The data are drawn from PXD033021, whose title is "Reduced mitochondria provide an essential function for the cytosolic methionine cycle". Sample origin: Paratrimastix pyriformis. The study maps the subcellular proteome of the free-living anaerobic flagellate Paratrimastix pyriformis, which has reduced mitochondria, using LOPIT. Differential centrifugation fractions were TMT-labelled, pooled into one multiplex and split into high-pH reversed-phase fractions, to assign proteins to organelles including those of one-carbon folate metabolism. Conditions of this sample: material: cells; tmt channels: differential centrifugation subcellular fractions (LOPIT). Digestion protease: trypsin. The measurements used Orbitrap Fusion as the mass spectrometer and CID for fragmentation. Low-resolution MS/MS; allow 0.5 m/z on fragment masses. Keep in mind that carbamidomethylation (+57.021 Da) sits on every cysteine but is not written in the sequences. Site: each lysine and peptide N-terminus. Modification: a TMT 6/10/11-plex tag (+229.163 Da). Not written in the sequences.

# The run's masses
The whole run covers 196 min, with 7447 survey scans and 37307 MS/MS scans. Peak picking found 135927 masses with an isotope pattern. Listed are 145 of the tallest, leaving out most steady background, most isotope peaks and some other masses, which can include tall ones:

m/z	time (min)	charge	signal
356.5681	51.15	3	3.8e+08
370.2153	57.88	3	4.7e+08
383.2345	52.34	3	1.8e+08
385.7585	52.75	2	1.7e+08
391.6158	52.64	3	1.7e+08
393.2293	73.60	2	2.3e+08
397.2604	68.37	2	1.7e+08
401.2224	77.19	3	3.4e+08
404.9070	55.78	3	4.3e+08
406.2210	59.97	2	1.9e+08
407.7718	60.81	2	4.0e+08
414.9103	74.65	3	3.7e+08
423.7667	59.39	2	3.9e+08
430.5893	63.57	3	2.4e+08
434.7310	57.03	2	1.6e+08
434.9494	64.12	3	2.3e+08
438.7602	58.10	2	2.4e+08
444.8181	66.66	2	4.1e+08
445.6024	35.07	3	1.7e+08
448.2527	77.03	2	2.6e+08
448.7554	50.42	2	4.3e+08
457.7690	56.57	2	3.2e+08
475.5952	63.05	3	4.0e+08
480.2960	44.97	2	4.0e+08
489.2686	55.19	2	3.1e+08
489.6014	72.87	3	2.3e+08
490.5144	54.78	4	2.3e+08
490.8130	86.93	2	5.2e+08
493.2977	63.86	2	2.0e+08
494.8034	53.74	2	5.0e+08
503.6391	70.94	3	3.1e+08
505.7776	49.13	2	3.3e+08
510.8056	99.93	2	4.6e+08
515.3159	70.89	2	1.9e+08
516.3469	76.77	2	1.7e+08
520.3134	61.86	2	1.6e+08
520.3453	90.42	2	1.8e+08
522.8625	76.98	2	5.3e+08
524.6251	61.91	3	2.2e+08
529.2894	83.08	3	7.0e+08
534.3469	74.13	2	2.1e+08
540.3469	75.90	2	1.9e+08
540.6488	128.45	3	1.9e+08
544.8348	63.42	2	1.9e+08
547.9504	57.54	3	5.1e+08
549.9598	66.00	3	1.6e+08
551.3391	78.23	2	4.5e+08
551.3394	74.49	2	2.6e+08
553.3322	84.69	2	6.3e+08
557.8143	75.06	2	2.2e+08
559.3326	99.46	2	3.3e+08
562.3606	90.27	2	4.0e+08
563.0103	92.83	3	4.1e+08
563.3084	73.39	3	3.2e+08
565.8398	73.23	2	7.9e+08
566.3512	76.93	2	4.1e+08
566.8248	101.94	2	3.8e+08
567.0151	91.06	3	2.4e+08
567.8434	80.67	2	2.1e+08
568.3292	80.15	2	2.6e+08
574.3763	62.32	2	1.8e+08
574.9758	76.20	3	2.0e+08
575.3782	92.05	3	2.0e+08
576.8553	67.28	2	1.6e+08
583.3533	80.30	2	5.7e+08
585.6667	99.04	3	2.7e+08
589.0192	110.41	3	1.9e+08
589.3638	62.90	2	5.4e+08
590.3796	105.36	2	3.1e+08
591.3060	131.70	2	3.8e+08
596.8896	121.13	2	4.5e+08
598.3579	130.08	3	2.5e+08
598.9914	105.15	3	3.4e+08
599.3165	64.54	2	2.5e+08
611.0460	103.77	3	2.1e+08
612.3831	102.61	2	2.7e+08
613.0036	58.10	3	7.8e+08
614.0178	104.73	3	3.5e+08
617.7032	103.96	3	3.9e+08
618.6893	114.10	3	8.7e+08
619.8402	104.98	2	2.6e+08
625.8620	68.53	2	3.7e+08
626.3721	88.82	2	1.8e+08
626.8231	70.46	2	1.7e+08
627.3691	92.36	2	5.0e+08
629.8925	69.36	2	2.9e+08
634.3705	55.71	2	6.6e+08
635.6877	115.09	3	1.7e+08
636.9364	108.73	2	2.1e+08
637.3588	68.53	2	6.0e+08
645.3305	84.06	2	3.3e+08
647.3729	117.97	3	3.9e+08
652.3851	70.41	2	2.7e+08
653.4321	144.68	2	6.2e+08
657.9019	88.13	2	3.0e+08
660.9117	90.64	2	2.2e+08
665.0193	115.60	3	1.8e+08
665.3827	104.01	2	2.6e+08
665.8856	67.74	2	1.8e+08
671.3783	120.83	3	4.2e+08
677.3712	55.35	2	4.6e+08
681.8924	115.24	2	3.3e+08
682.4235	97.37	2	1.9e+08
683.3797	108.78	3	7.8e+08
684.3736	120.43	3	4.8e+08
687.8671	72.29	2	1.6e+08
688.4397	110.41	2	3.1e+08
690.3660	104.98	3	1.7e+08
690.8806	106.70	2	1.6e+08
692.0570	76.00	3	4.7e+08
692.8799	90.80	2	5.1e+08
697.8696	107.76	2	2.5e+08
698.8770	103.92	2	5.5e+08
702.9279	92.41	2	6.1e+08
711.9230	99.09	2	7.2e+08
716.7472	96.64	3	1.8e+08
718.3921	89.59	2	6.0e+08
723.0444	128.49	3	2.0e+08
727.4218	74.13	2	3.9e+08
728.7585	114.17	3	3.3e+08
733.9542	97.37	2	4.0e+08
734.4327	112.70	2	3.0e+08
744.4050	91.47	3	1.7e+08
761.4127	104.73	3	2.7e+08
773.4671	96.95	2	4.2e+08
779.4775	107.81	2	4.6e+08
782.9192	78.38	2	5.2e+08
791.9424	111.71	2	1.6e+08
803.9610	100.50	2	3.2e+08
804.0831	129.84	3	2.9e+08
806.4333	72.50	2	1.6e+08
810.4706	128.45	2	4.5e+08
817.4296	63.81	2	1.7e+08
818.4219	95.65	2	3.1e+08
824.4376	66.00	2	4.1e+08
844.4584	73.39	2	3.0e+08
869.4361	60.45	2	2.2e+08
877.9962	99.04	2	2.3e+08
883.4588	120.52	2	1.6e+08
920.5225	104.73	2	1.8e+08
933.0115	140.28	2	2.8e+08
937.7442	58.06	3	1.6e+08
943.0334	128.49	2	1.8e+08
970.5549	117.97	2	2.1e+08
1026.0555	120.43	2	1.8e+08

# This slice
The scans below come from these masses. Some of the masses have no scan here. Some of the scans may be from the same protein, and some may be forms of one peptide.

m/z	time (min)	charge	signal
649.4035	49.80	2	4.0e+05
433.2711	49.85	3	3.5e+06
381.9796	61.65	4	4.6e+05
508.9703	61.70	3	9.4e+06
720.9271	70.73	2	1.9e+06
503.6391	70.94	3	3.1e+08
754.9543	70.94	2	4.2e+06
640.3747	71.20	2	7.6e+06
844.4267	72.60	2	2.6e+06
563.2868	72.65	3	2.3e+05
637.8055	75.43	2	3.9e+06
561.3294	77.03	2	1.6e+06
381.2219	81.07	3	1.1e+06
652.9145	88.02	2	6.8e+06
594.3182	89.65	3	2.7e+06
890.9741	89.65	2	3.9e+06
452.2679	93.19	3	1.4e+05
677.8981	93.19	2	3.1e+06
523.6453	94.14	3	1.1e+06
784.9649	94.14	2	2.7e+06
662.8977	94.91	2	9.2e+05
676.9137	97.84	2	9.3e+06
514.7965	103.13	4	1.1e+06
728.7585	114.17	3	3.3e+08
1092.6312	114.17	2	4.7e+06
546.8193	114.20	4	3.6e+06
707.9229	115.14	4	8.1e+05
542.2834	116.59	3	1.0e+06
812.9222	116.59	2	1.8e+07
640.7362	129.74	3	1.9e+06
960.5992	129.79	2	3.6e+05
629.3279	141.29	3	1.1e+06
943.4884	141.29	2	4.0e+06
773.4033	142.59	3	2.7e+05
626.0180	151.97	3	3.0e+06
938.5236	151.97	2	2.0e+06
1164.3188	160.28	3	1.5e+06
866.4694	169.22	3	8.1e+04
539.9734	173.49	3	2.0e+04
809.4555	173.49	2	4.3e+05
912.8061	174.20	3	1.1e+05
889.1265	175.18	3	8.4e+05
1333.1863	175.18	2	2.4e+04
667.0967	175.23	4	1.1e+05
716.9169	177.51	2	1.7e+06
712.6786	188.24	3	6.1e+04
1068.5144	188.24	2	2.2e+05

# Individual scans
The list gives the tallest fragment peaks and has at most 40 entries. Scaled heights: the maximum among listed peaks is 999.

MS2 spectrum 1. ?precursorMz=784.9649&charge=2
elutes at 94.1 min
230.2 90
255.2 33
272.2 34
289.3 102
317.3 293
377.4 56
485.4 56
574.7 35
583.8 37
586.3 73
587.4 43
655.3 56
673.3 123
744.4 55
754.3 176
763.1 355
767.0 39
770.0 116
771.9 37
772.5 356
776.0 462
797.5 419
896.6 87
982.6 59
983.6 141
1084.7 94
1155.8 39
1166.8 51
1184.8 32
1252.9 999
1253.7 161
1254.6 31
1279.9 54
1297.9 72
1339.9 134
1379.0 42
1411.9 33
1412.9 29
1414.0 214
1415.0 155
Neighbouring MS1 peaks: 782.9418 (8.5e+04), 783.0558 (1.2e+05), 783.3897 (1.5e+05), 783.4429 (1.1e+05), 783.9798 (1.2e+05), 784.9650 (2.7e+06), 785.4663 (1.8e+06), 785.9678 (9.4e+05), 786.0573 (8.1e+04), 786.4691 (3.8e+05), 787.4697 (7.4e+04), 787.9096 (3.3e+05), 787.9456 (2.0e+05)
Ranked matches:
1) SPATSVPLTTIPR [almost certain, 99%]
Protein: Trimethylguanosine synthase (PAPYR_1512, A0ABQ8UU17)
Annotation: 255.2 = y2-NH3 | 272.2 = y2 | 289.3 = a1 | 317.3 = b1 | 485.4 = b3 | 586.3 = b4 | 655.3 = b5-H2O | 673.3 = b5 | 744.4 = a6 | 772.5 = b6 | 776.0 = precursor-H2O++ | 797.5 = y7 | 896.6 = y8 | 982.6 = b8 | 983.6 = y9 | 1084.7 = y10 | 1155.8 = y11 | 1166.8 = b10-H2O | 1184.8 = b10 | 1252.9 = y12 | 1279.9 = b11-H2O | 1297.9 = b11

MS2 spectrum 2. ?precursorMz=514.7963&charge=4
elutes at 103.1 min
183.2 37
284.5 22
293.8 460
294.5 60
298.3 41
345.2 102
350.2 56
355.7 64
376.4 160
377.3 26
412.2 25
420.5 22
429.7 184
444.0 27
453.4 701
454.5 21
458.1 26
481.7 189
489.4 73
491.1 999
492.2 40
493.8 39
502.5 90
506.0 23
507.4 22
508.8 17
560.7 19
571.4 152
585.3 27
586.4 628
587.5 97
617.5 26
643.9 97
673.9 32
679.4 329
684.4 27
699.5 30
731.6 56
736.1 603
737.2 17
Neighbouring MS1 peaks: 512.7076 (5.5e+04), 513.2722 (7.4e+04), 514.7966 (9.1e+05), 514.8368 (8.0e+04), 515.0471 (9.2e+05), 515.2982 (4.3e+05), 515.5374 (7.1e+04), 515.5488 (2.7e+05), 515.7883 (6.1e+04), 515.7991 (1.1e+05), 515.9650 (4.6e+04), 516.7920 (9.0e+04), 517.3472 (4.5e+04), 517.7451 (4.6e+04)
Ranked matches:
1) DLHDIYYHALPIK [almost certain, 99%]
Protein: Small ribosomal subunit protein uS5 (PAPYR_3438, A0ABQ9YN29)
Annotation: 293.8 = y3++ | 298.3 = b3++ | 345.2 = b1 | 350.2 = y4++ | 355.7 = b4++ | 376.4 = y1 | 377.3 = y1 13C | 429.7 = b8+++ | 453.4 = b9+++ | 489.4 = y2 | 491.1 = b10+++ | 493.8 = b6++ | 571.4 = y12+++ | 586.4 = y3 | 587.5 = y3 13C | 617.5 = y8++ | 643.9 = b8++ | 673.9 = y9++ | 679.4 = b9++ | 699.5 = y4 | 731.6 = y10++ | 736.1 = b10++

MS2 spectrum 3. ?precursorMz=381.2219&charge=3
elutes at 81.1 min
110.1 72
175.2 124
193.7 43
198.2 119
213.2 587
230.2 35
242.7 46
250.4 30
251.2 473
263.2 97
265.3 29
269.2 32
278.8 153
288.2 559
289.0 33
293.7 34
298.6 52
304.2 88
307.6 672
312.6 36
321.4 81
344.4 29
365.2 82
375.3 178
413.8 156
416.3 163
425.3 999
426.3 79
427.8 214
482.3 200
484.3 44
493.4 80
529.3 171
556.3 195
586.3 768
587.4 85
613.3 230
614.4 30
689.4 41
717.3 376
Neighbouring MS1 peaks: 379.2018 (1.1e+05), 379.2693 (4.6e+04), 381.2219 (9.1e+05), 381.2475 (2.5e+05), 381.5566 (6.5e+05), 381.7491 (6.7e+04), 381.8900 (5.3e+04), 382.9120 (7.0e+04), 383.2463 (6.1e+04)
Ranked matches:
1) WLGMHIR [almost certain, 99%]
Protein: N-acetyl-D-glucosamine kinase (PAPYR_3371, A0ABQ8UPH5)
Annotation: 110.1 = imm. H | 175.2 = y1 | 213.2 = y3++ | 278.8 = y4++ | 288.2 = y2 | 307.6 = y5++ | 375.3 = precursor-H2O+++ | 416.3 = b1 | 425.3 = y3 | 426.3 = y3 13C | 427.8 = b5++ | 484.3 = b6++ | 529.3 = b2 | 556.3 = y4 | 586.3 = b3 | 587.4 = b3 13C | 613.3 = y5 | 614.4 = y5 13C | 717.3 = b4

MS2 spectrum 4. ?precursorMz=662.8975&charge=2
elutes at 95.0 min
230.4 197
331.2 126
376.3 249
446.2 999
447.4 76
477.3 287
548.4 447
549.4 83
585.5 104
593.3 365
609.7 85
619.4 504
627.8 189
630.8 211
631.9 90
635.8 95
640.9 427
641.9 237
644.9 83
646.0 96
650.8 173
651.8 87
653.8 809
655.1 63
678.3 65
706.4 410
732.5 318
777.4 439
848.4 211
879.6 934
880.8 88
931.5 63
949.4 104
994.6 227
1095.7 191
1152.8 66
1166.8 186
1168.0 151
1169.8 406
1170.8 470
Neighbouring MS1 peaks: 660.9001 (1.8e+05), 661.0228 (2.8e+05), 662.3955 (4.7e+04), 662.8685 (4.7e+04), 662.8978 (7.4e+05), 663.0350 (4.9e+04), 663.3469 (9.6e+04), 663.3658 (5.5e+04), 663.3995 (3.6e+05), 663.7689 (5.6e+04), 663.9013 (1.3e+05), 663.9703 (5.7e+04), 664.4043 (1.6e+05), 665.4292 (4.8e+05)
Ranked matches:
1) TDFLAATK [almost certain, 99%]
Protein: Small ribosomal subunit protein uS5 (PAPYR_3438, A0ABQ9YN29)
Annotation: 331.2 = b1 | 376.3 = y1 | 446.2 = b2 | 447.4 = b2 13C | 477.3 = y2 | 548.4 = y3 | 549.4 = y3 13C | 593.3 = b3 | 619.4 = y4 | 653.8 = precursor-H2O++ | 678.3 = a4 | 706.4 = b4 | 732.5 = y5 | 777.4 = b5 | 848.4 = b6 | 879.6 = y6 | 931.5 = b7-H2O | 949.4 = b7 | 994.6 = y7

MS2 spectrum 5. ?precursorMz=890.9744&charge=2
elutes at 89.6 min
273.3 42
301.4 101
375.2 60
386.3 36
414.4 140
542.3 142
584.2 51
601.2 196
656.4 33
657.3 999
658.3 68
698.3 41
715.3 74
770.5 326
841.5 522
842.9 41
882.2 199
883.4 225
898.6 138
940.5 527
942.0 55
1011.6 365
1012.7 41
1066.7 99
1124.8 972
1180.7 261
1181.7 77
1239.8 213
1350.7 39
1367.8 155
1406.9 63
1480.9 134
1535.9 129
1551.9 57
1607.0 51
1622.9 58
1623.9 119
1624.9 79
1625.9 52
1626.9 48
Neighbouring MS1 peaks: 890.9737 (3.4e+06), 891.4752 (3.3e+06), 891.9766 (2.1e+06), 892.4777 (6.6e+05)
Ranked matches:
1) ALQDLAGPANPEEAR [almost certain, 99%]
Protein: Nucleoside diphosphate kinase 7 (PAPYR_830, A0ABQ8UVA2)
Annotation: 273.3 = a1 | 301.4 = b1 | 375.2 = y3 | 386.3 = a2 | 414.4 = b2 | 542.3 = b3 | 584.2 = y5-NH3 | 601.2 = y5 | 657.3 = b4 | 658.3 = b4 13C | 698.3 = y6-NH3 | 715.3 = y6 | 770.5 = b5 | 841.5 = b6 | 882.2 = precursor-H2O++ | 883.4 = y8 | 898.6 = b7 | 940.5 = y9 | 1011.6 = y10 | 1012.7 = y10 13C | 1066.7 = b9 | 1124.8 = y11 | 1180.7 = b10 | 1181.7 = b10 13C | 1239.8 = y12 | 1350.7 = y13-NH3 | 1367.8 = y13 | 1406.9 = b12 | 1480.9 = y14 | 1535.9 = b13 | 1607.0 = b14

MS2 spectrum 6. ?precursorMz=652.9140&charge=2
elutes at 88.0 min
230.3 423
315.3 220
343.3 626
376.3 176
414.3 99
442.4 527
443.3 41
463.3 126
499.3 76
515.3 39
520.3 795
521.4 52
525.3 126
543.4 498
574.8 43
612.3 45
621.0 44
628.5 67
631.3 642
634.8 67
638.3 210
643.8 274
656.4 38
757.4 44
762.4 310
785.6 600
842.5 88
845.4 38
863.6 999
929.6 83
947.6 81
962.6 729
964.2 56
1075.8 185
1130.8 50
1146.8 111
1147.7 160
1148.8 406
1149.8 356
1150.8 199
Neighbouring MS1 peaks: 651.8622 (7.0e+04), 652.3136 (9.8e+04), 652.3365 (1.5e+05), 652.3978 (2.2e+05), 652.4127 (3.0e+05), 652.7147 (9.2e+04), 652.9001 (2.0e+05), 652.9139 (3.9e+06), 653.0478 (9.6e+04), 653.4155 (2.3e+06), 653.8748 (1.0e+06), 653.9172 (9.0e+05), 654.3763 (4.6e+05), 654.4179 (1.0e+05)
Ranked matches:
1) LVTIEGSK [almost certain, 99%]
Protein: N-acetyl-D-glucosamine kinase (PAPYR_3371, A0ABQ8UPH5)
Annotation: 315.3 = a1 | 343.3 = b1 | 376.3 = y1 | 414.3 = a2 | 442.4 = b2 | 443.3 = b2 13C | 463.3 = y2 | 515.3 = a3 | 520.3 = y3 | 521.4 = y3 13C | 525.3 = b3-H2O | 543.4 = b3 | 628.5 = a4 | 643.8 = precursor-H2O++ | 656.4 = b4 | 757.4 = a5 | 762.4 = y5 | 785.6 = b5 | 842.5 = b6 | 845.4 = y6-H2O | 863.6 = y6 | 929.6 = b7 | 962.6 = y7

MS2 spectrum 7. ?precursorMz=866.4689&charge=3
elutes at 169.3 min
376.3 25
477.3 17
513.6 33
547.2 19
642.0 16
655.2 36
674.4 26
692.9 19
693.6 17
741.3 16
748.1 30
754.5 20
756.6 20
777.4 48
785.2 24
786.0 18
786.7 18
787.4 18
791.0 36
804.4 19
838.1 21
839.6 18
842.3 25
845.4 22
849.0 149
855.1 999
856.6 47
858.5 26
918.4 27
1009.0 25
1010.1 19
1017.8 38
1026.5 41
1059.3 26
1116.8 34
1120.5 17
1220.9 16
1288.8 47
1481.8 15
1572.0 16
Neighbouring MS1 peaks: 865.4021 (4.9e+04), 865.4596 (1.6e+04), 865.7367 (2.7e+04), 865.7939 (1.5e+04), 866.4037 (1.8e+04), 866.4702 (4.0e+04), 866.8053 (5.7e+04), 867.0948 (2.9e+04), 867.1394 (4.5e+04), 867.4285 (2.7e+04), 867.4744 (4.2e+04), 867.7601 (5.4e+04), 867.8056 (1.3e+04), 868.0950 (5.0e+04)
Ranked matches:
1) LFGEELVVGDPWPAALSQVAGGR [highly likely, 90%]
Protein: Uncharacterized protein (PAPYR_6066, A0ABQ8UG57)
Annotation: 655.2 = y13++ | 674.4 = y7 | 791.0 = y16++ | 858.5 = y9 | 918.4 = b6 | 1026.5 = y11 | 1116.8 = b8 | 1288.8 = b10 | 1481.8 = y15

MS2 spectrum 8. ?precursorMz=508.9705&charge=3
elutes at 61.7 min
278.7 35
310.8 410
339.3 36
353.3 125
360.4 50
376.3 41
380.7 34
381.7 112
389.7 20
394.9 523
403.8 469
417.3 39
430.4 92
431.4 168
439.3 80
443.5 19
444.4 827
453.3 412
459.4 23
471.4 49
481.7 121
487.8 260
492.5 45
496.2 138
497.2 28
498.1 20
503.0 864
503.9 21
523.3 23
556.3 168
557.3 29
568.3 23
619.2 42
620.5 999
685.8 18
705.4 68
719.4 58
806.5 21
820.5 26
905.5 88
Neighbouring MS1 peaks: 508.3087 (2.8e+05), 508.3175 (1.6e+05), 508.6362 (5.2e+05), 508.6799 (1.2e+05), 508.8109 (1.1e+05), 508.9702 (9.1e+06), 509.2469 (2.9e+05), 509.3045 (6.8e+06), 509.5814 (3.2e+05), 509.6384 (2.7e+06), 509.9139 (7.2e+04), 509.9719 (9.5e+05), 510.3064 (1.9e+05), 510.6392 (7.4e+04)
Ranked matches:
1) LGAPHTVPM(ox)K [almost certain, 99%]
Protein: Small ribosomal subunit protein uS5 (PAPYR_3438, A0ABQ9YN29)
Annotation: 310.8 = y3++ | 353.3 = b5++ | 360.4 = y4++ | 376.3 = y1 | 394.9 = y9+++ or b6-H2O++ | 403.8 = b6++ | 444.4 = b7-H2O++ | 453.3 = b7++ or b3-H2O | 471.4 = b3 | 503.0 = precursor-H2O+++ | 523.3 = y2 | 568.3 = b4 | 620.5 = y3 | 705.4 = b5 | 719.4 = y4 | 806.5 = b6 | 820.5 = y5 | 905.5 = b7

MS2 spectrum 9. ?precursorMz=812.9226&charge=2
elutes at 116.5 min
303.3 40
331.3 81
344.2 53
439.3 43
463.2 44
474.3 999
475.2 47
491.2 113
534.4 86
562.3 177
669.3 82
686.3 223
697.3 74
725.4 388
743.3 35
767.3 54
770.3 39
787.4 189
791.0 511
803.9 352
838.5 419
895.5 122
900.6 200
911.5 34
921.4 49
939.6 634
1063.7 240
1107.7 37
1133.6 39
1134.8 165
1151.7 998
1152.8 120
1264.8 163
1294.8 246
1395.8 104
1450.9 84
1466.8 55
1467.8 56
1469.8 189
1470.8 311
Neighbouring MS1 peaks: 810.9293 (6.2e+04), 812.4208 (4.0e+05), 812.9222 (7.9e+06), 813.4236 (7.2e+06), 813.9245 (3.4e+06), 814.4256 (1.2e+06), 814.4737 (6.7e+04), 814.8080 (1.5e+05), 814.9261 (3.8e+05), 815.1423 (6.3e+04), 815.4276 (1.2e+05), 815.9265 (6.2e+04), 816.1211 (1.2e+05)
Ranked matches:
1) TCAYLTPDLWR [almost certain, 99%]
Protein: Small ribosomal subunit protein uS5 (PAPYR_3438, A0ABQ9YN29)
Annotation: 303.3 = a1 | 331.3 = b1 | 344.2 = y2-NH3 | 463.2 = a2 | 474.3 = y3 | 475.2 = y3 13C | 491.2 = b2 | 534.4 = a3 | 562.3 = b3 | 686.3 = y5 | 697.3 = a4 | 725.4 = b4 | 770.3 = y6-NH3 | 787.4 = y6 | 803.9 = precursor-H2O++ | 838.5 = b5 | 900.6 = y7 | 911.5 = a6 | 921.4 = b6-H2O | 939.6 = b6 | 1063.7 = y8 | 1133.6 = b8-H2O | 1134.8 = y9 | 1151.7 = b8 | 1152.8 = b8 13C | 1264.8 = b9 | 1294.8 = y10 | 1450.9 = b10

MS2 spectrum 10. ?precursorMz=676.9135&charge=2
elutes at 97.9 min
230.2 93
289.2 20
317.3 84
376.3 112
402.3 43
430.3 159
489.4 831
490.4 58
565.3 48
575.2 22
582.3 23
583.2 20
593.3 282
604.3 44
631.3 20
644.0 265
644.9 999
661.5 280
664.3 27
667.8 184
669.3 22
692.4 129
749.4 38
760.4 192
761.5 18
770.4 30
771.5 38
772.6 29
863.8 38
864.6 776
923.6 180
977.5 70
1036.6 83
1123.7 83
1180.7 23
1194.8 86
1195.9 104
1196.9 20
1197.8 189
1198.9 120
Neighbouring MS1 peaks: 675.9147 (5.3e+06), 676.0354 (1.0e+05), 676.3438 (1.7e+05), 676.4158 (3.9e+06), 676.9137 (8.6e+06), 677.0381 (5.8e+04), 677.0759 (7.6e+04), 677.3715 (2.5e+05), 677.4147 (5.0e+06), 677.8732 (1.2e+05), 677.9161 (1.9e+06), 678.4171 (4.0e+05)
Ranked matches:
1) FLSGETLK [more likely than not, 80%]
Protein: Small ribosomal subunit protein uS5 (PAPYR_3438, A0ABQ9YN29), if the peptide is right
Annotation: 376.3 = y1 | 489.4 = y2 | 490.4 = b2 | 667.8 = precursor-H2O++ | 864.6 = b6 | 977.5 = b7

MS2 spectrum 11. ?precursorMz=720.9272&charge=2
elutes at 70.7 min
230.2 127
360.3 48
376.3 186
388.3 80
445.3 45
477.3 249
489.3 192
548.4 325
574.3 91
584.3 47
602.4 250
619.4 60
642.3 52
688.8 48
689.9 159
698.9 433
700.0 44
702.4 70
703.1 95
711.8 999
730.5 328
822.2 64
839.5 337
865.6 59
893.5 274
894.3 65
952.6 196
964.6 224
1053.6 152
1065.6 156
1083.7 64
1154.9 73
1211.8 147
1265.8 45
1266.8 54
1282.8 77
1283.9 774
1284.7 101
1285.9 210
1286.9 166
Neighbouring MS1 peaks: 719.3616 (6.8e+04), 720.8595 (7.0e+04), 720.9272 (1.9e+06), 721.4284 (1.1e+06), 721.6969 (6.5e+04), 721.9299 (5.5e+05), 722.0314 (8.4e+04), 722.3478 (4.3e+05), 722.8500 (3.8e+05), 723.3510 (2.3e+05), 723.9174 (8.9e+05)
Ranked matches: unidentified

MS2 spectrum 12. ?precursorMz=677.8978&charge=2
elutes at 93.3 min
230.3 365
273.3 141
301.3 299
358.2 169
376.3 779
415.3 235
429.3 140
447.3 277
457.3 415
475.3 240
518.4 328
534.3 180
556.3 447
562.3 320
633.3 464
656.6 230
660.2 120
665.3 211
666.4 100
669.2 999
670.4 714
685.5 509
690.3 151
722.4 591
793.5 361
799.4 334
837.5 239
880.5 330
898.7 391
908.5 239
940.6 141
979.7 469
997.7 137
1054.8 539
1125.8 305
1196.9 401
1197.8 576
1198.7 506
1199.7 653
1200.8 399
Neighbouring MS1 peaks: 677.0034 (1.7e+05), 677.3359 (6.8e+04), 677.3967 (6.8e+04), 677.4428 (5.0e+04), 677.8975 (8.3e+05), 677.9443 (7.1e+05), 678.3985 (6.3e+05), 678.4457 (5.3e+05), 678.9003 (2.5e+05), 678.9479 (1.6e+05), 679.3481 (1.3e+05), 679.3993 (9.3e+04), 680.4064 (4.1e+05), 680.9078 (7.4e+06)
Ranked matches:
1) ANFAGFAAK [almost certain, 99%]
Protein: N-acetyl-D-glucosamine kinase (PAPYR_3371, A0ABQ8UPH5)
Annotation: 273.3 = a1 | 301.3 = b1 | 358.2 = y1-H2O | 376.3 = y1 | 415.3 = b2 | 429.3 = y2-H2O | 447.3 = y2 | 518.4 = y3 | 534.3 = a3 | 562.3 = b3 | 633.3 = b4 | 665.3 = y4 | 666.4 = y4 13C | 669.2 = precursor-H2O++ | 690.3 = b5 | 722.4 = y5 | 793.5 = y6 | 837.5 = b6 | 908.5 = b7 | 940.6 = y7

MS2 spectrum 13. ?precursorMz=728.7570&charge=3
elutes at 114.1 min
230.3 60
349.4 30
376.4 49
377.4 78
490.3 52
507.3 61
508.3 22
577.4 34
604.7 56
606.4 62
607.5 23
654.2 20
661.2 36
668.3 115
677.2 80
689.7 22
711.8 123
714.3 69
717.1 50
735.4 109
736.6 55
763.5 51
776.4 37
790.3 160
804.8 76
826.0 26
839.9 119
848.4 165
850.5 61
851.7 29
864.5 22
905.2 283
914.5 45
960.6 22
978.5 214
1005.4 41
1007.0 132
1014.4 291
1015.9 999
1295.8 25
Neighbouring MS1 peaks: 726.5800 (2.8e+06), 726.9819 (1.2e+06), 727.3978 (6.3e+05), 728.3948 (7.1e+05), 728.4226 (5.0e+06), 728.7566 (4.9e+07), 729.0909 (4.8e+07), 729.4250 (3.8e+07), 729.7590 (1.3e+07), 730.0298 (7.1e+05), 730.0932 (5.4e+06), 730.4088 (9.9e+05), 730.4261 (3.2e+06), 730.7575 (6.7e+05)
Ranked matches:
1) FLSGETLKDEVMK [almost certain, 99%]
Protein: Small ribosomal subunit protein uS5 (PAPYR_3438, A0ABQ9YN29)
Annotation: 349.4 = a1 | 376.4 = y1 | 377.4 = b1 | 507.3 = y2 | 508.3 = y2 13C | 577.4 = b3 | 604.7 = y6++ | 606.4 = y3 | 607.5 = y3 13C | 661.2 = y7++ | 668.3 = b8++ | 711.8 = y8++ | 735.4 = y4 | 736.6 = y4 13C | 763.5 = b5 | 790.3 = b10++ | 839.9 = b11++ | 848.4 = y11++ | 850.5 = y5 | 851.7 = y5 13C | 864.5 = b6 | 905.2 = b12++

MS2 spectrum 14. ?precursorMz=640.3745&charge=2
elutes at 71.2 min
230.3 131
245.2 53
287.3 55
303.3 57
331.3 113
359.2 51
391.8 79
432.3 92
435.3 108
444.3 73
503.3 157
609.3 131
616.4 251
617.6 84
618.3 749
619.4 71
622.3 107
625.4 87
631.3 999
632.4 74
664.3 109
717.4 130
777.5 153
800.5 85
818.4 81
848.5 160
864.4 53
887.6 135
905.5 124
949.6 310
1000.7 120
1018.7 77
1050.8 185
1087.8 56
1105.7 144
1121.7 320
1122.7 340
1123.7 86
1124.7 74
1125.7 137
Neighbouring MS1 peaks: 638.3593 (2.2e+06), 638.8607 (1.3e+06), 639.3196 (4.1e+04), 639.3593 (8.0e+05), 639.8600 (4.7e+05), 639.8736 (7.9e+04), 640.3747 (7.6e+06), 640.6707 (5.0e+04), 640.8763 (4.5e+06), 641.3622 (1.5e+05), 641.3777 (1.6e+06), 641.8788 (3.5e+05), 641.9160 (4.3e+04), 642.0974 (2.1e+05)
Ranked matches:
1) TTALTTSLSR [almost certain, 99%]
Protein: Syntaxin 1A (PAPYR_5039, A0ABQ8UKN6)
Annotation: 245.2 = y2-NH3 | 303.3 = a1 | 331.3 = b1 | 432.3 = b2 | 444.3 = y4-H2O | 503.3 = b3 | 616.4 = b4 | 631.3 = precursor-H2O++ | 664.3 = y6 | 717.4 = b5 | 777.5 = y7 | 800.5 = b6-H2O | 818.4 = b6 | 848.5 = y8 | 887.6 = b7-H2O | 905.5 = b7 | 949.6 = y9 | 1018.7 = b8 | 1087.8 = b9-H2O | 1105.7 = b9

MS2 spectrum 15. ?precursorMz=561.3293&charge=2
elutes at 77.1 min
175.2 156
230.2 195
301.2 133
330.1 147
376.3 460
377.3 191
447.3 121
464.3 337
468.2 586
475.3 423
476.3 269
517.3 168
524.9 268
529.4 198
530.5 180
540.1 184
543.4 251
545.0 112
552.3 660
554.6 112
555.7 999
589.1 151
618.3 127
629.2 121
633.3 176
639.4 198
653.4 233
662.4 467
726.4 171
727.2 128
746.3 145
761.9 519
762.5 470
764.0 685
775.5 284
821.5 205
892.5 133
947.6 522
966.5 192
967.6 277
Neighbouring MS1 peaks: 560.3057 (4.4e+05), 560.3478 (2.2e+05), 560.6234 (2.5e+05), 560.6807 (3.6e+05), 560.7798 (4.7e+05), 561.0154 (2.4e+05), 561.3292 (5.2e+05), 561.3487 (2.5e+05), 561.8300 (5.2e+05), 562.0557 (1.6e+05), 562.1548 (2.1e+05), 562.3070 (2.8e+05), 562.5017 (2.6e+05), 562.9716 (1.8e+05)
Ranked matches:
1) AYVVIGDR [highly likely, 95%]
Protein: Small ribosomal subunit protein uS5 (PAPYR_3438, A0ABQ9YN29)
Annotation: 175.2 = y1 | 301.2 = b1 | 330.1 = y3-NH3 | 447.3 = b2-NH3 | 464.3 = b2 | 552.3 = precursor-H2O++ | 662.4 = b4 | 775.5 = b5 | 821.5 = y7 | 947.6 = b7

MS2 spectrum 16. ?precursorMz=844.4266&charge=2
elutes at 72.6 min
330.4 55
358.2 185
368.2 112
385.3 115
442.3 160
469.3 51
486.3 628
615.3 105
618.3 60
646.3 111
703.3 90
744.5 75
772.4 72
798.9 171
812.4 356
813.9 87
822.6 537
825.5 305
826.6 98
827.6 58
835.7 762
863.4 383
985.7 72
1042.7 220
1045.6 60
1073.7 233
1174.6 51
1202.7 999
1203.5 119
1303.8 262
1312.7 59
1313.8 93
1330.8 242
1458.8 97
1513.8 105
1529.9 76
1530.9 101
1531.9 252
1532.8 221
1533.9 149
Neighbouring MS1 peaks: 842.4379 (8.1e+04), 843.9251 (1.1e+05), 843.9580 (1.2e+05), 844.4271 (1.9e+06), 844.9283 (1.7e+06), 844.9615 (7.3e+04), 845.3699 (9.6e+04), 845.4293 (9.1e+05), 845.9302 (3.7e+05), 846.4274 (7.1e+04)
Ranked matches:
1) QQCGCPIETPLR [almost certain, 99%]
Protein: N-acetyl-D-glucosamine kinase (PAPYR_3371, A0ABQ8UPH5)
Annotation: 330.4 = a1 | 358.2 = b1 | 368.2 = y3-NH3 | 385.3 = y3 | 486.3 = y4 or b2 | 615.3 = y5 | 618.3 = a3 | 646.3 = b3 | 703.3 = b4 | 825.5 = y7 | 826.6 = y7 13C | 835.7 = precursor-H2O++ | 863.4 = b5 | 985.7 = y8 | 1042.7 = y9 | 1045.6 = a7 | 1073.7 = b7 | 1174.6 = a8 | 1202.7 = y10 | 1203.5 = y10 13C | 1303.8 = b9 | 1312.7 = y11-H2O | 1313.8 = y11-NH3 | 1330.8 = y11 | 1513.8 = b11

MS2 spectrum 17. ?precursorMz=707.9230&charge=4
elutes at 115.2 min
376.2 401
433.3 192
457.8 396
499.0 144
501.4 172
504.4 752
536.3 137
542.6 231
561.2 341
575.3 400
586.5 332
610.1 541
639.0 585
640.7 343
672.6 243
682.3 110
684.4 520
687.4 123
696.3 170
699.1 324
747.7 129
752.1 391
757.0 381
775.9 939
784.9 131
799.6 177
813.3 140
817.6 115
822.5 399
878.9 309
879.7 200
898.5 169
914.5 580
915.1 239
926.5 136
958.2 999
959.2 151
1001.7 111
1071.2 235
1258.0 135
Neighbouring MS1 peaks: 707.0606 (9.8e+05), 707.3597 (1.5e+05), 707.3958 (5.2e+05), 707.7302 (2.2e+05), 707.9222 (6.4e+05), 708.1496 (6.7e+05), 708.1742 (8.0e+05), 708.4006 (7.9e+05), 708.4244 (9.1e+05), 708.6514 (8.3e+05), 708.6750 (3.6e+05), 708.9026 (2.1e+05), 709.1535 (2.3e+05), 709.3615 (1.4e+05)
Ranked matches:
1) SSKPGLSNISTIIASPEIAQK [almost certain, 99%]
Protein: Trimethylguanosine synthase (PAPYR_1512, A0ABQ8UU17)
Annotation: 376.2 = y1 | 457.8 = y6++ | 501.4 = y7++ | 504.4 = y2 | 575.3 = y3 | 757.0 = b11-H2O++ | 817.6 = y5 | 822.5 = b12++ | 878.9 = b13++ | 898.5 = b5-NH3 | 914.5 = y6 | 958.2 = b15++ | 1001.7 = y7 | 1071.2 = b17++

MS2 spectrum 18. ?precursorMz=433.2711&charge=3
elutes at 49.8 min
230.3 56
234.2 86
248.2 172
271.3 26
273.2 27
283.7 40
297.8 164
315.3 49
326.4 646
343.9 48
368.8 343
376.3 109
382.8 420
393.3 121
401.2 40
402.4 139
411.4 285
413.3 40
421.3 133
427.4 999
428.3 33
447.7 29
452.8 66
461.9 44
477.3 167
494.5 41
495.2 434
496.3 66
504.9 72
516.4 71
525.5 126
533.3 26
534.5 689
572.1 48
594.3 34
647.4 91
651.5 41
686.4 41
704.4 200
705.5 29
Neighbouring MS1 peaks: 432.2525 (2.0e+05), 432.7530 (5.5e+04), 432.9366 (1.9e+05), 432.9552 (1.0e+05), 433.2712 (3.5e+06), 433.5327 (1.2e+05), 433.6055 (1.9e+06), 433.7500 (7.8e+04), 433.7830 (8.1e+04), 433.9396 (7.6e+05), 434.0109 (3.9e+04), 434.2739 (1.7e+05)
Ranked matches:
1) AGHVGLGTK [almost certain, 99%]
Protein: Small ribosomal subunit protein uS5 (PAPYR_3438, A0ABQ9YN29)
Annotation: 248.2 = b3++ | 273.2 = a1 | 297.8 = b4++ | 326.4 = b5++ | 376.3 = y1 | 382.8 = b6++ | 393.3 = y6-H2O++ | 402.4 = y6++ or b7-H2O++ | 411.4 = b7++ | 427.4 = precursor-H2O+++ | 477.3 = y2 | 495.2 = b3 | 496.3 = b3 13C | 516.4 = y3-H2O | 534.5 = y3 | 594.3 = b4 | 647.4 = y4 | 651.5 = b5 | 686.4 = y5-H2O | 704.4 = y5 | 705.5 = y5 13C

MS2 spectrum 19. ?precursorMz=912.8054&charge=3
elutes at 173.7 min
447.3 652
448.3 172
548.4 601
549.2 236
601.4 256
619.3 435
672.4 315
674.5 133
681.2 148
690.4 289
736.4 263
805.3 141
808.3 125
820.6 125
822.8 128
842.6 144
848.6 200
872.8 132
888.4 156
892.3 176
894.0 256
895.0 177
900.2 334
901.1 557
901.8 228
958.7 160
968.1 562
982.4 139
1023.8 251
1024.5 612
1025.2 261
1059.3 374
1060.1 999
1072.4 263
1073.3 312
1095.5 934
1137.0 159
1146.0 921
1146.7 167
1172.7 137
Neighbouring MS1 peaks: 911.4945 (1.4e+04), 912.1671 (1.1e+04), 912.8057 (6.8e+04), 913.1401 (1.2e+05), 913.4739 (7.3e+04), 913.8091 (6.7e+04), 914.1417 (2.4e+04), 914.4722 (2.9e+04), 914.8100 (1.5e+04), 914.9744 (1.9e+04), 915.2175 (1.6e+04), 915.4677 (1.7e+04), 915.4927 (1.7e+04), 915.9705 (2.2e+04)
Ranked matches:
1) APFEMTPYQEFTDFLAATKA [highly likely, 90%]
Protein: Small ribosomal subunit protein uS5 (PAPYR_3438, A0ABQ9YN29)
Annotation: 447.3 = y2 | 448.3 = y2 13C | 548.4 = y3 | 549.2 = y3 13C | 601.4 = y4-H2O | 619.3 = y4 | 674.5 = b4 | 690.4 = y5 | 805.3 = b5 | 888.4 = b6-H2O | 894.0 = b13++ | 1024.5 = b15++ | 1059.3 = b16++ | 1146.0 = b18++

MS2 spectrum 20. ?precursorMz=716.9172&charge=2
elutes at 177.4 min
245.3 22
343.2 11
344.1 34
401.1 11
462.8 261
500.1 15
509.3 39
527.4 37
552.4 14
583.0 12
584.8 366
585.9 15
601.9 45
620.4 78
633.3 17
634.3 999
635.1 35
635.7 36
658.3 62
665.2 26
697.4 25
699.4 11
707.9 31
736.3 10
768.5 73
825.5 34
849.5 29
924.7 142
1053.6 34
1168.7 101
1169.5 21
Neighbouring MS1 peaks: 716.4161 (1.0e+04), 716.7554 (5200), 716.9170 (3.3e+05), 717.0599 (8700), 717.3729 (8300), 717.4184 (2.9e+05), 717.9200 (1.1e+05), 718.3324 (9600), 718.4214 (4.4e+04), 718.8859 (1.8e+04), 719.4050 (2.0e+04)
Ranked matches:
1) LLQLAGVEDVF [almost certain, 99%]
Protein: Small ribosomal subunit protein uS5 (PAPYR_3438, A0ABQ9YN29)
Annotation: 509.3 = y4 | 584.8 = b3 | 585.9 = b3 13C | 665.2 = y6 | 697.4 = b4 | 707.9 = precursor-H2O++ | 768.5 = b5 | 825.5 = b6 | 849.5 = y8 | 924.7 = b7 | 1053.6 = b8 | 1168.7 = b9

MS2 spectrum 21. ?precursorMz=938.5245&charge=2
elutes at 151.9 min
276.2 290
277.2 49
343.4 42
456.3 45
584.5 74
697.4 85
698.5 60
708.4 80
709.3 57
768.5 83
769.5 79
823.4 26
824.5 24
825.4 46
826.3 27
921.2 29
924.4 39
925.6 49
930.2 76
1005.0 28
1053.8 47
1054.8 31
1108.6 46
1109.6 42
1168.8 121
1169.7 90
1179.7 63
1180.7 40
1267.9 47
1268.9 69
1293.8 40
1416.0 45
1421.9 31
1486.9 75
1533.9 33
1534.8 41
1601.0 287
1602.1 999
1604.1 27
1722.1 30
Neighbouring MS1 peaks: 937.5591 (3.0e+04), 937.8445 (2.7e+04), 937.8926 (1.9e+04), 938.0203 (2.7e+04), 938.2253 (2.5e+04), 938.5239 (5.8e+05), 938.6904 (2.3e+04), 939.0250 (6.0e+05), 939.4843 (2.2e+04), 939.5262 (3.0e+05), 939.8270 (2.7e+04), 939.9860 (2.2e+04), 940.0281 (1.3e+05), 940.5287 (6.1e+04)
Against scan 20, the neutral mass is about 443.21 Da heavier. The peaks in common include scan 20's b3, b4, b5, b8 and b9. Moved by the same mass: scan 20's y6 to 1108.6 (y10 here).
Ranked matches:
1) LLQLAGVEDVFAN(deam)TR [highly likely, 95%]
Protein: Small ribosomal subunit protein uS5 (PAPYR_3438, A0ABQ9YN29)
Annotation: 276.2 = y2 | 343.4 = b1 | 456.3 = b2 | 584.5 = b3 | 697.4 = b4 | 708.4 = y6 | 768.5 = b5 | 823.4 = y7 | 1053.8 = b8 | 1054.8 = b8 13C | 1108.6 = y10 | 1168.8 = b9 | 1169.7 = b9 13C | 1179.7 = y11 | 1180.7 = y11 13C | 1267.9 = b10 | 1533.9 = y14 | 1601.0 = b13

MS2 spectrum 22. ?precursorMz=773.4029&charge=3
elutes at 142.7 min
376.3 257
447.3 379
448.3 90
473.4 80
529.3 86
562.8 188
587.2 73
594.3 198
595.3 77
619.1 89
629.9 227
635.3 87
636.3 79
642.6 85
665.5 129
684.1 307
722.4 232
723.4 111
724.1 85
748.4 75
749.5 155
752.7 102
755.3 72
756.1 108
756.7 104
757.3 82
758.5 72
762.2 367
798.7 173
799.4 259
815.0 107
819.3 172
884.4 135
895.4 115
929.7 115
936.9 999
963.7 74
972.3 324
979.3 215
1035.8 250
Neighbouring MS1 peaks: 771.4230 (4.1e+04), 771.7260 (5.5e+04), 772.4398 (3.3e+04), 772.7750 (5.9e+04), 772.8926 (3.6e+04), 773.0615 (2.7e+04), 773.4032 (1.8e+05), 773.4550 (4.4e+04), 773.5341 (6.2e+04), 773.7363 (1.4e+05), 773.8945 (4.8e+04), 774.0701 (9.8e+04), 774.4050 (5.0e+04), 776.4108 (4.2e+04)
Ranked matches:
1) ETCYQNVLEMVQFAK [highly likely, 90%]
Protein: N-acetyl-D-glucosamine kinase (PAPYR_3371, A0ABQ8UPH5)
Annotation: 376.3 = y1 | 447.3 = y2 | 448.3 = y2 13C | 562.8 = b7++ | 594.3 = y3 | 595.3 = y3 13C | 684.1 = b9++ | 722.4 = y4 | 723.4 = y4 13C | 749.5 = b10++ | 755.3 = a4 | 798.7 = b11++ | 936.9 = b13++ | 972.3 = b14++

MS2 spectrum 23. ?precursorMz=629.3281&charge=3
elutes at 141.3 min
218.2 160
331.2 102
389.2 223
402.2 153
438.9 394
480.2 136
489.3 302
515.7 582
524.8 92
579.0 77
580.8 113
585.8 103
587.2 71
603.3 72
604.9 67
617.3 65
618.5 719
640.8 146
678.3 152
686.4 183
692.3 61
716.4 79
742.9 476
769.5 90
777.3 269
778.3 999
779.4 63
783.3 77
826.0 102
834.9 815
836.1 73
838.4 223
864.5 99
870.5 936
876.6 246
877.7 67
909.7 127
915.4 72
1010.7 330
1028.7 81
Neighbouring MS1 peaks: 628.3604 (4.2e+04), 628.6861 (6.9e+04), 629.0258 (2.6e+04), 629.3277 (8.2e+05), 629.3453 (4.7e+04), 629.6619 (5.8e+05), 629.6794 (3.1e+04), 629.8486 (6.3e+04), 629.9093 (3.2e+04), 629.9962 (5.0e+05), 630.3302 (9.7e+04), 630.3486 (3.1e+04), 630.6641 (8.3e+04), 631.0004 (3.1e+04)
Ranked matches:
1) TQGNFVTACYLALAQ [almost certain, 99%]
Protein: Small ribosomal subunit protein uS5 (PAPYR_3438, A0ABQ9YN29)
Annotation: 218.2 = y2 | 331.2 = y3 or b1 | 389.2 = b5++ | 402.2 = y4 | 438.9 = b6++ | 480.2 = b7-H2O++ | 489.3 = b7++ | 515.7 = b8-H2O++ or y5 | 524.8 = b8++ | 604.9 = b9++ | 678.3 = y6 | 686.4 = b10++ | 742.9 = b11++ | 769.5 = b12-H2O++ or y14-H2O++ | 777.3 = b5 | 778.3 = b12++ | 826.0 = b13-H2O++ | 834.9 = b13++ | 838.4 = y7 | 870.5 = b14++ | 876.6 = b6 | 877.7 = b6 13C | 909.7 = y8 | 1010.7 = y9

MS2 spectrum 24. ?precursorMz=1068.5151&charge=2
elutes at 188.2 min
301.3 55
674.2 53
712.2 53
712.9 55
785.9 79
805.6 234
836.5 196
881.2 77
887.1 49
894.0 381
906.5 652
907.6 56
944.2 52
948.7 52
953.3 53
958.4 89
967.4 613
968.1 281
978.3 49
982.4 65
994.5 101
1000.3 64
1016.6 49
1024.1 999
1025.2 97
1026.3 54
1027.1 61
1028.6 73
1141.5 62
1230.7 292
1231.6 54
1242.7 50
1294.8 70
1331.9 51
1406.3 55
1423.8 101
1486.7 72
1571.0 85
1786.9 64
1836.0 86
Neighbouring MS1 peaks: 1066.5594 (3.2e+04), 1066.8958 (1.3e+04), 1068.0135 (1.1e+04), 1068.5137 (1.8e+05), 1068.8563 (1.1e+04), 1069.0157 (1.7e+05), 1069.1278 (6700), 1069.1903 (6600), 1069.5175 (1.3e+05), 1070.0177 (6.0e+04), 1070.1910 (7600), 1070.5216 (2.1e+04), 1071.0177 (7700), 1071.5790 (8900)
Ranked matches:
1) APFEMTPYQEFTDFLA [almost certain, 99%]
Protein: Small ribosomal subunit protein uS5 (PAPYR_3438, A0ABQ9YN29)
Annotation: 301.3 = b1 | 805.6 = b5 | 906.5 = b6 | 907.6 = b6 13C | 1230.7 = y10 | 1231.6 = y10 13C | 1294.8 = b9 | 1331.9 = y11 | 1423.8 = b10 | 1571.0 = b11 | 1786.9 = b13 | 1836.0 = y15

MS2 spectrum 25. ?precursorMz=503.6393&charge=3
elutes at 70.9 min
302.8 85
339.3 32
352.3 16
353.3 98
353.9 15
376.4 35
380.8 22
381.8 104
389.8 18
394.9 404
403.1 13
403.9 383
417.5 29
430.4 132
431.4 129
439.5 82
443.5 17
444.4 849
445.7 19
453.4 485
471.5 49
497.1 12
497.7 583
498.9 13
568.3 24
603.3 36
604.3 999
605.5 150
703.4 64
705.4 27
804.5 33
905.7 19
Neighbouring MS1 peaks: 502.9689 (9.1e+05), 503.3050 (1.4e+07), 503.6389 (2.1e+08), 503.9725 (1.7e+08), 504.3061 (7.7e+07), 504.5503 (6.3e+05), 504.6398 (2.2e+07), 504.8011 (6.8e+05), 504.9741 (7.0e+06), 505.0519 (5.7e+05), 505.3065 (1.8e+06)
Compared with scan 8, this peptide measures about 15.99 Da lighter. Recurring here: scan 8's b4, b5, b5++, b6++ and y1. Moved by the same mass, divided by the ion's charge: that scan's y3 to 604.3, y3++ to 302.8, y4 to 703.4, y5 to 804.5.
Ranked matches:
1) LGAPHTVPMK [almost certain, 99%]
Protein: Small ribosomal subunit protein uS5 (PAPYR_3438, A0ABQ9YN29)
Annotation: 302.8 = y3++ | 353.3 = b5++ | 376.4 = y1 | 394.9 = b6-H2O++ | 403.9 = b6++ | 444.4 = b7-H2O++ | 453.4 = b7++ | 497.7 = precursor-H2O+++ | 568.3 = b4 | 604.3 = y3 | 605.5 = y3 13C | 703.4 = y4 | 705.4 = b5 | 804.5 = y5

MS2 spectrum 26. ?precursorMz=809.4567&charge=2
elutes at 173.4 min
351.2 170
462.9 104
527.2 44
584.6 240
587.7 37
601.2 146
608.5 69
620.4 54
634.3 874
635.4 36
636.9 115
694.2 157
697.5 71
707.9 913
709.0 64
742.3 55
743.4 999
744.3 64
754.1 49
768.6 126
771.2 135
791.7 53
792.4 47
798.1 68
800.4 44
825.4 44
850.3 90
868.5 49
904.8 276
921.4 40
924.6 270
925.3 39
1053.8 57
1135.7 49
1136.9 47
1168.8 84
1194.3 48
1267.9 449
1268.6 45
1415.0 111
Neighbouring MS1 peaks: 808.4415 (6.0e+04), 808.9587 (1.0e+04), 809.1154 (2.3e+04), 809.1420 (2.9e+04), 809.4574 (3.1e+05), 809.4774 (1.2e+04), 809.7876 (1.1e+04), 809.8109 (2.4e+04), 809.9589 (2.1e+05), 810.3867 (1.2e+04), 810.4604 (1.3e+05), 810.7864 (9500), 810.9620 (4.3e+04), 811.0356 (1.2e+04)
Against scan 20, the neutral mass is about 185.08 Da heavier. Recurring here: that scan's b3, b4, b5, b6, b7, b8 and b9. Shifted by that mass: scan 20's y4 to 694.2 (y6 here), y6 to 850.3 (y8 here).
Ranked matches:
1) LLQLAGVEDVFAN [almost certain, 99%]
Protein: Small ribosomal subunit protein uS5 (PAPYR_3438, A0ABQ9YN29)
Annotation: 351.2 = y3 | 584.6 = b3 | 694.2 = y6 | 697.5 = b4 | 768.6 = b5 | 825.4 = b6 | 850.3 = y8 | 921.4 = y9 | 924.6 = b7 | 1053.8 = b8 | 1168.8 = b9 | 1267.9 = b10 | 1415.0 = b11

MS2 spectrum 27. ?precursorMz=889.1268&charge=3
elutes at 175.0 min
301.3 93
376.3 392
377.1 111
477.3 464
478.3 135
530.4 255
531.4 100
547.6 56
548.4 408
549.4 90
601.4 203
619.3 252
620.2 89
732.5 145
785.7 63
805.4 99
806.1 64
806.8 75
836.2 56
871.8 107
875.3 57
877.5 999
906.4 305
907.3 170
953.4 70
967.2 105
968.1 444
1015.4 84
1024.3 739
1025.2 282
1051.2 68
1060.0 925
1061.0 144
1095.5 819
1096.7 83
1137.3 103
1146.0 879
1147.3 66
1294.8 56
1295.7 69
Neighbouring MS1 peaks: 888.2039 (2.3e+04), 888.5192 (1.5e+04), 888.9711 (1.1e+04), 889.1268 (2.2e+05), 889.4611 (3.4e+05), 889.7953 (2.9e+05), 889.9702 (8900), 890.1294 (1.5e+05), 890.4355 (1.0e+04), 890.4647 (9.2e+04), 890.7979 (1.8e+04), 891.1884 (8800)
Relative to scan 19, this peptide measures about 71.04 Da lighter. Recurring here: scan 19's b5, b15++ and b18++. Moved by the same mass: scan 19's y2 to 376.3 (y1 here), y3 to 477.3 (y2 here), y4 to 548.4 (y3 here), y5 to 619.3 (y4 here).
Ranked matches:
1) APFEMTPYQEFTDFLAATK [almost certain, 99%]
Protein: Small ribosomal subunit protein uS5 (PAPYR_3438, A0ABQ9YN29)
Annotation: 376.3 = y1 | 377.1 = y1 13C | 477.3 = y2 | 478.3 = y2 13C | 530.4 = y3-H2O | 548.4 = y3 | 549.4 = y3 13C | 601.4 = y4-H2O | 619.3 = y4 | 620.2 = y4 13C | 732.5 = y5 | 785.7 = b11++ | 805.4 = b5 | 836.2 = b12++ | 906.4 = b6 | 907.3 = b6 13C | 1015.4 = b15-H2O++ or b15-NH3++ | 1024.3 = b15++ | 1060.0 = b16++ | 1095.5 = y8 or b17++ | 1146.0 = b18++ | 1294.8 = b9

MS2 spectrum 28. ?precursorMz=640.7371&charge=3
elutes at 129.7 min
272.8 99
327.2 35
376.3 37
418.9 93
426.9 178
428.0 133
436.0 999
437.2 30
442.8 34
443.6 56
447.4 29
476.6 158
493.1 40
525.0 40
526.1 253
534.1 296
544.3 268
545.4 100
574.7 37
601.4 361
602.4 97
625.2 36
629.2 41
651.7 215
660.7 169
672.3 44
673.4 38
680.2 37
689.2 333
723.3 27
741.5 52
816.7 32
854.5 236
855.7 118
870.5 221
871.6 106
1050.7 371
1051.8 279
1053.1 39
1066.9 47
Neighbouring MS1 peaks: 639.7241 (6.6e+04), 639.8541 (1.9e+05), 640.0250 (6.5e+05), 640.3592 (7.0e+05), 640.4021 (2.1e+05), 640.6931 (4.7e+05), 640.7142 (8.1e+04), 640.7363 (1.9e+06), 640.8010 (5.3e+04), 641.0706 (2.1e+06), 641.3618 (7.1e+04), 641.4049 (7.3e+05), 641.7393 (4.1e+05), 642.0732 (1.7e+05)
Ranked matches:
1) LPLSTLPVPTAGPAK [almost certain, 99%]
Protein: Trimethylguanosine synthase (PAPYR_1512, A0ABQ8UU17)
Annotation: 272.8 = y3++ | 376.3 = y1 | 426.9 = y7-H2O++ | 436.0 = y7++ | 447.4 = y2 | 476.6 = b7++ or y8-H2O++ | 525.0 = y9-H2O++ | 526.1 = b8++ | 534.1 = y9++ | 544.3 = y3 | 545.4 = y3 13C | 601.4 = y4 | 602.4 = y4 13C | 660.7 = b11++ | 672.3 = y5 | 689.2 = b12++ | 741.5 = b5 | 854.5 = b6 | 870.5 = y7 | 871.6 = y7 13C | 1050.7 = b8 | 1051.8 = b8 13C

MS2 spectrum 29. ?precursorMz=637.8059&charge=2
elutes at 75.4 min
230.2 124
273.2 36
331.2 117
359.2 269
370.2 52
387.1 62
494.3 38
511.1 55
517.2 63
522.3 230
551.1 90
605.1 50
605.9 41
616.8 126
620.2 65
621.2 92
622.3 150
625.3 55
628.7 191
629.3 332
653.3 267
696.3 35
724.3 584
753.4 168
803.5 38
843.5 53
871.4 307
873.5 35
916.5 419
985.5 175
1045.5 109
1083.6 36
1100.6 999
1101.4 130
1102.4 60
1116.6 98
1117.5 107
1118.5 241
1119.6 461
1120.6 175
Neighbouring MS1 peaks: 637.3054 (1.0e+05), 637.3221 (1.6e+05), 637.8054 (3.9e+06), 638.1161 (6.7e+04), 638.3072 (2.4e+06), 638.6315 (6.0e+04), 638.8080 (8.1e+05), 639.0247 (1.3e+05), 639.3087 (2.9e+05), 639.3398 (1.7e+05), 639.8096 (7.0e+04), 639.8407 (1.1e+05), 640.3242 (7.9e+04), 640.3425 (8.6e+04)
Ranked matches:
1) EYMAFNDR [almost certain, 99%]
Protein: Tyr recombinase domain-containing protein (PAPYR_10471, A0ABQ8UBP2)
Annotation: 273.2 = y2-NH3 | 331.2 = a1 | 359.2 = b1 | 387.1 = y3-NH3 | 494.3 = a2 | 522.3 = b2 | 622.3 = y5 | 625.3 = a3 | 628.7 = precursor-H2O++ | 653.3 = b3 | 696.3 = a4 | 724.3 = b4 | 753.4 = y6 | 843.5 = a5 | 871.4 = b5 | 916.5 = y7 | 985.5 = b6 | 1083.6 = b7-NH3 | 1100.6 = b7

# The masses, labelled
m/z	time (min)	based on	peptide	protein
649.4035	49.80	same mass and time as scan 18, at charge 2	AGHVGLGTK	Small ribosomal subunit protein uS5 (A0ABQ9YN29)
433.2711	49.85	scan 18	AGHVGLGTK	Small ribosomal subunit protein uS5 (A0ABQ9YN29)
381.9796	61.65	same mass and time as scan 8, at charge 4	LGAPHTVPM(ox)K	Small ribosomal subunit protein uS5 (A0ABQ9YN29)
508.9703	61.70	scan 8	LGAPHTVPM(ox)K	Small ribosomal subunit protein uS5 (A0ABQ9YN29)
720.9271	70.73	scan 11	unknown	-
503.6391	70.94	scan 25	LGAPHTVPMK	Small ribosomal subunit protein uS5 (A0ABQ9YN29)
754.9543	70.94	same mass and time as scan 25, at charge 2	LGAPHTVPMK	Small ribosomal subunit protein uS5 (A0ABQ9YN29)
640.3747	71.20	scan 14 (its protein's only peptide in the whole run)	TTALTTSLSR	Syntaxin 1A (A0ABQ8UKN6) (rests on one peptide)
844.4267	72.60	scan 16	QQCGCPIETPLR	N-acetyl-D-glucosamine kinase (A0ABQ8UPH5)
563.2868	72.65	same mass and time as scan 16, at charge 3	QQCGCPIETPLR	N-acetyl-D-glucosamine kinase (A0ABQ8UPH5)
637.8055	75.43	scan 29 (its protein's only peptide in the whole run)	EYMAFNDR	Tyr recombinase domain-containing protein (A0ABQ8UBP2) (rests on one peptide)
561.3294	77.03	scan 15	AYVVIGDR	Small ribosomal subunit protein uS5 (A0ABQ9YN29)
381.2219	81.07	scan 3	WLGMHIR	N-acetyl-D-glucosamine kinase (A0ABQ8UPH5)
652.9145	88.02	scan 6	LVTIEGSK	N-acetyl-D-glucosamine kinase (A0ABQ8UPH5)
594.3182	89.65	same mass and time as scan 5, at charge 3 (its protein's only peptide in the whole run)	ALQDLAGPANPEEAR	Nucleoside diphosphate kinase 7 (A0ABQ8UVA2) (rests on one peptide)
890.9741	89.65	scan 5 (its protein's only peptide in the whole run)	ALQDLAGPANPEEAR	Nucleoside diphosphate kinase 7 (A0ABQ8UVA2) (rests on one peptide)
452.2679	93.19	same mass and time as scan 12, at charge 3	ANFAGFAAK	N-acetyl-D-glucosamine kinase (A0ABQ8UPH5)
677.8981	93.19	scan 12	ANFAGFAAK	N-acetyl-D-glucosamine kinase (A0ABQ8UPH5)
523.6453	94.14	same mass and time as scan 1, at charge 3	SPATSVPLTTIPR	Trimethylguanosine synthase (A0ABQ8UU17)
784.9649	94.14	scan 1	SPATSVPLTTIPR	Trimethylguanosine synthase (A0ABQ8UU17)
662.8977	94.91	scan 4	TDFLAATK	Small ribosomal subunit protein uS5 (A0ABQ9YN29)
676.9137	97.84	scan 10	FLSGETLK (uncertain)	Small ribosomal subunit protein uS5 (A0ABQ9YN29), if the peptide is right
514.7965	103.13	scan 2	DLHDIYYHALPIK	Small ribosomal subunit protein uS5 (A0ABQ9YN29)
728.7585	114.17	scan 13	FLSGETLKDEVMK	Small ribosomal subunit protein uS5 (A0ABQ9YN29)
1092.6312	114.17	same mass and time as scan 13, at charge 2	FLSGETLKDEVMK	Small ribosomal subunit protein uS5 (A0ABQ9YN29)
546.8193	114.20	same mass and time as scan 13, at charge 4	FLSGETLKDEVMK	Small ribosomal subunit protein uS5 (A0ABQ9YN29)
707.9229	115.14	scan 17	SSKPGLSNISTIIASPEIAQK	Trimethylguanosine synthase (A0ABQ8UU17)
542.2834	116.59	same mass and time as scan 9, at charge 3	TCAYLTPDLWR	Small ribosomal subunit protein uS5 (A0ABQ9YN29)
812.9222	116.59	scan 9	TCAYLTPDLWR	Small ribosomal subunit protein uS5 (A0ABQ9YN29)
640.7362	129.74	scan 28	LPLSTLPVPTAGPAK	Trimethylguanosine synthase (A0ABQ8UU17)
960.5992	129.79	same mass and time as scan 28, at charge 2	LPLSTLPVPTAGPAK	Trimethylguanosine synthase (A0ABQ8UU17)
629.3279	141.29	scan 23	TQGNFVTACYLALAQ	Small ribosomal subunit protein uS5 (A0ABQ9YN29)
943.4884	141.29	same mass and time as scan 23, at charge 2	TQGNFVTACYLALAQ	Small ribosomal subunit protein uS5 (A0ABQ9YN29)
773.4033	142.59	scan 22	ETCYQNVLEMVQFAK	N-acetyl-D-glucosamine kinase (A0ABQ8UPH5)
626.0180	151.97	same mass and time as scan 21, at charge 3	LLQLAGVEDVFAN(deam)TR	Small ribosomal subunit protein uS5 (A0ABQ9YN29)
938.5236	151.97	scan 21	LLQLAGVEDVFAN(deam)TR	Small ribosomal subunit protein uS5 (A0ABQ9YN29)
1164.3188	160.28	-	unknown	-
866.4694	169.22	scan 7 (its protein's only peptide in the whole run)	LFGEELVVGDPWPAALSQVAGGR	Uncharacterized protein (A0ABQ8UG57) (rests on one peptide)
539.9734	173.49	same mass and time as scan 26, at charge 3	LLQLAGVEDVFAN	Small ribosomal subunit protein uS5 (A0ABQ9YN29)
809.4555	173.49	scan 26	LLQLAGVEDVFAN	Small ribosomal subunit protein uS5 (A0ABQ9YN29)
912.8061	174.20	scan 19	APFEMTPYQEFTDFLAATKA	Small ribosomal subunit protein uS5 (A0ABQ9YN29)
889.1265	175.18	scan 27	APFEMTPYQEFTDFLAATK	Small ribosomal subunit protein uS5 (A0ABQ9YN29)
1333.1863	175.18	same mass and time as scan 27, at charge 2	APFEMTPYQEFTDFLAATK	Small ribosomal subunit protein uS5 (A0ABQ9YN29)
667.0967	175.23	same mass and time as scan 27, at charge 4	APFEMTPYQEFTDFLAATK	Small ribosomal subunit protein uS5 (A0ABQ9YN29)
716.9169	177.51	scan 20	LLQLAGVEDVF	Small ribosomal subunit protein uS5 (A0ABQ9YN29)
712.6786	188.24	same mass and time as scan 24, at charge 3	APFEMTPYQEFTDFLA	Small ribosomal subunit protein uS5 (A0ABQ9YN29)
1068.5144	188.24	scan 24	APFEMTPYQEFTDFLA	Small ribosomal subunit protein uS5 (A0ABQ9YN29)

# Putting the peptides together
- Scans 1, 17 and 28: 3 peptides of Trimethylguanosine synthase (PAPYR_1512, A0ABQ8UU17). These scans cover residues 82-115 and 145-159 of its 957 residues.
- Scans 2, 4, 8, 9, 13, 15, 18, 19, 20, 21, 23, 24, 25, 26 and 27: 14 peptides of Small ribosomal subunit protein uS5 (PAPYR_3438, A0ABQ9YN29). These scans cover residues 67-79, 87-99, 117-133, 165-174, 204-218, 223-248 and 250-269 of its 270 residues. Scan 10 may belong here too.
- Scans 3, 6, 12, 16 and 22: 5 peptides of N-acetyl-D-glucosamine kinase (PAPYR_3371, A0ABQ8UPH5). These scans cover residues 48-74, 138-145, 228-236 and 258-264 of its 370 residues.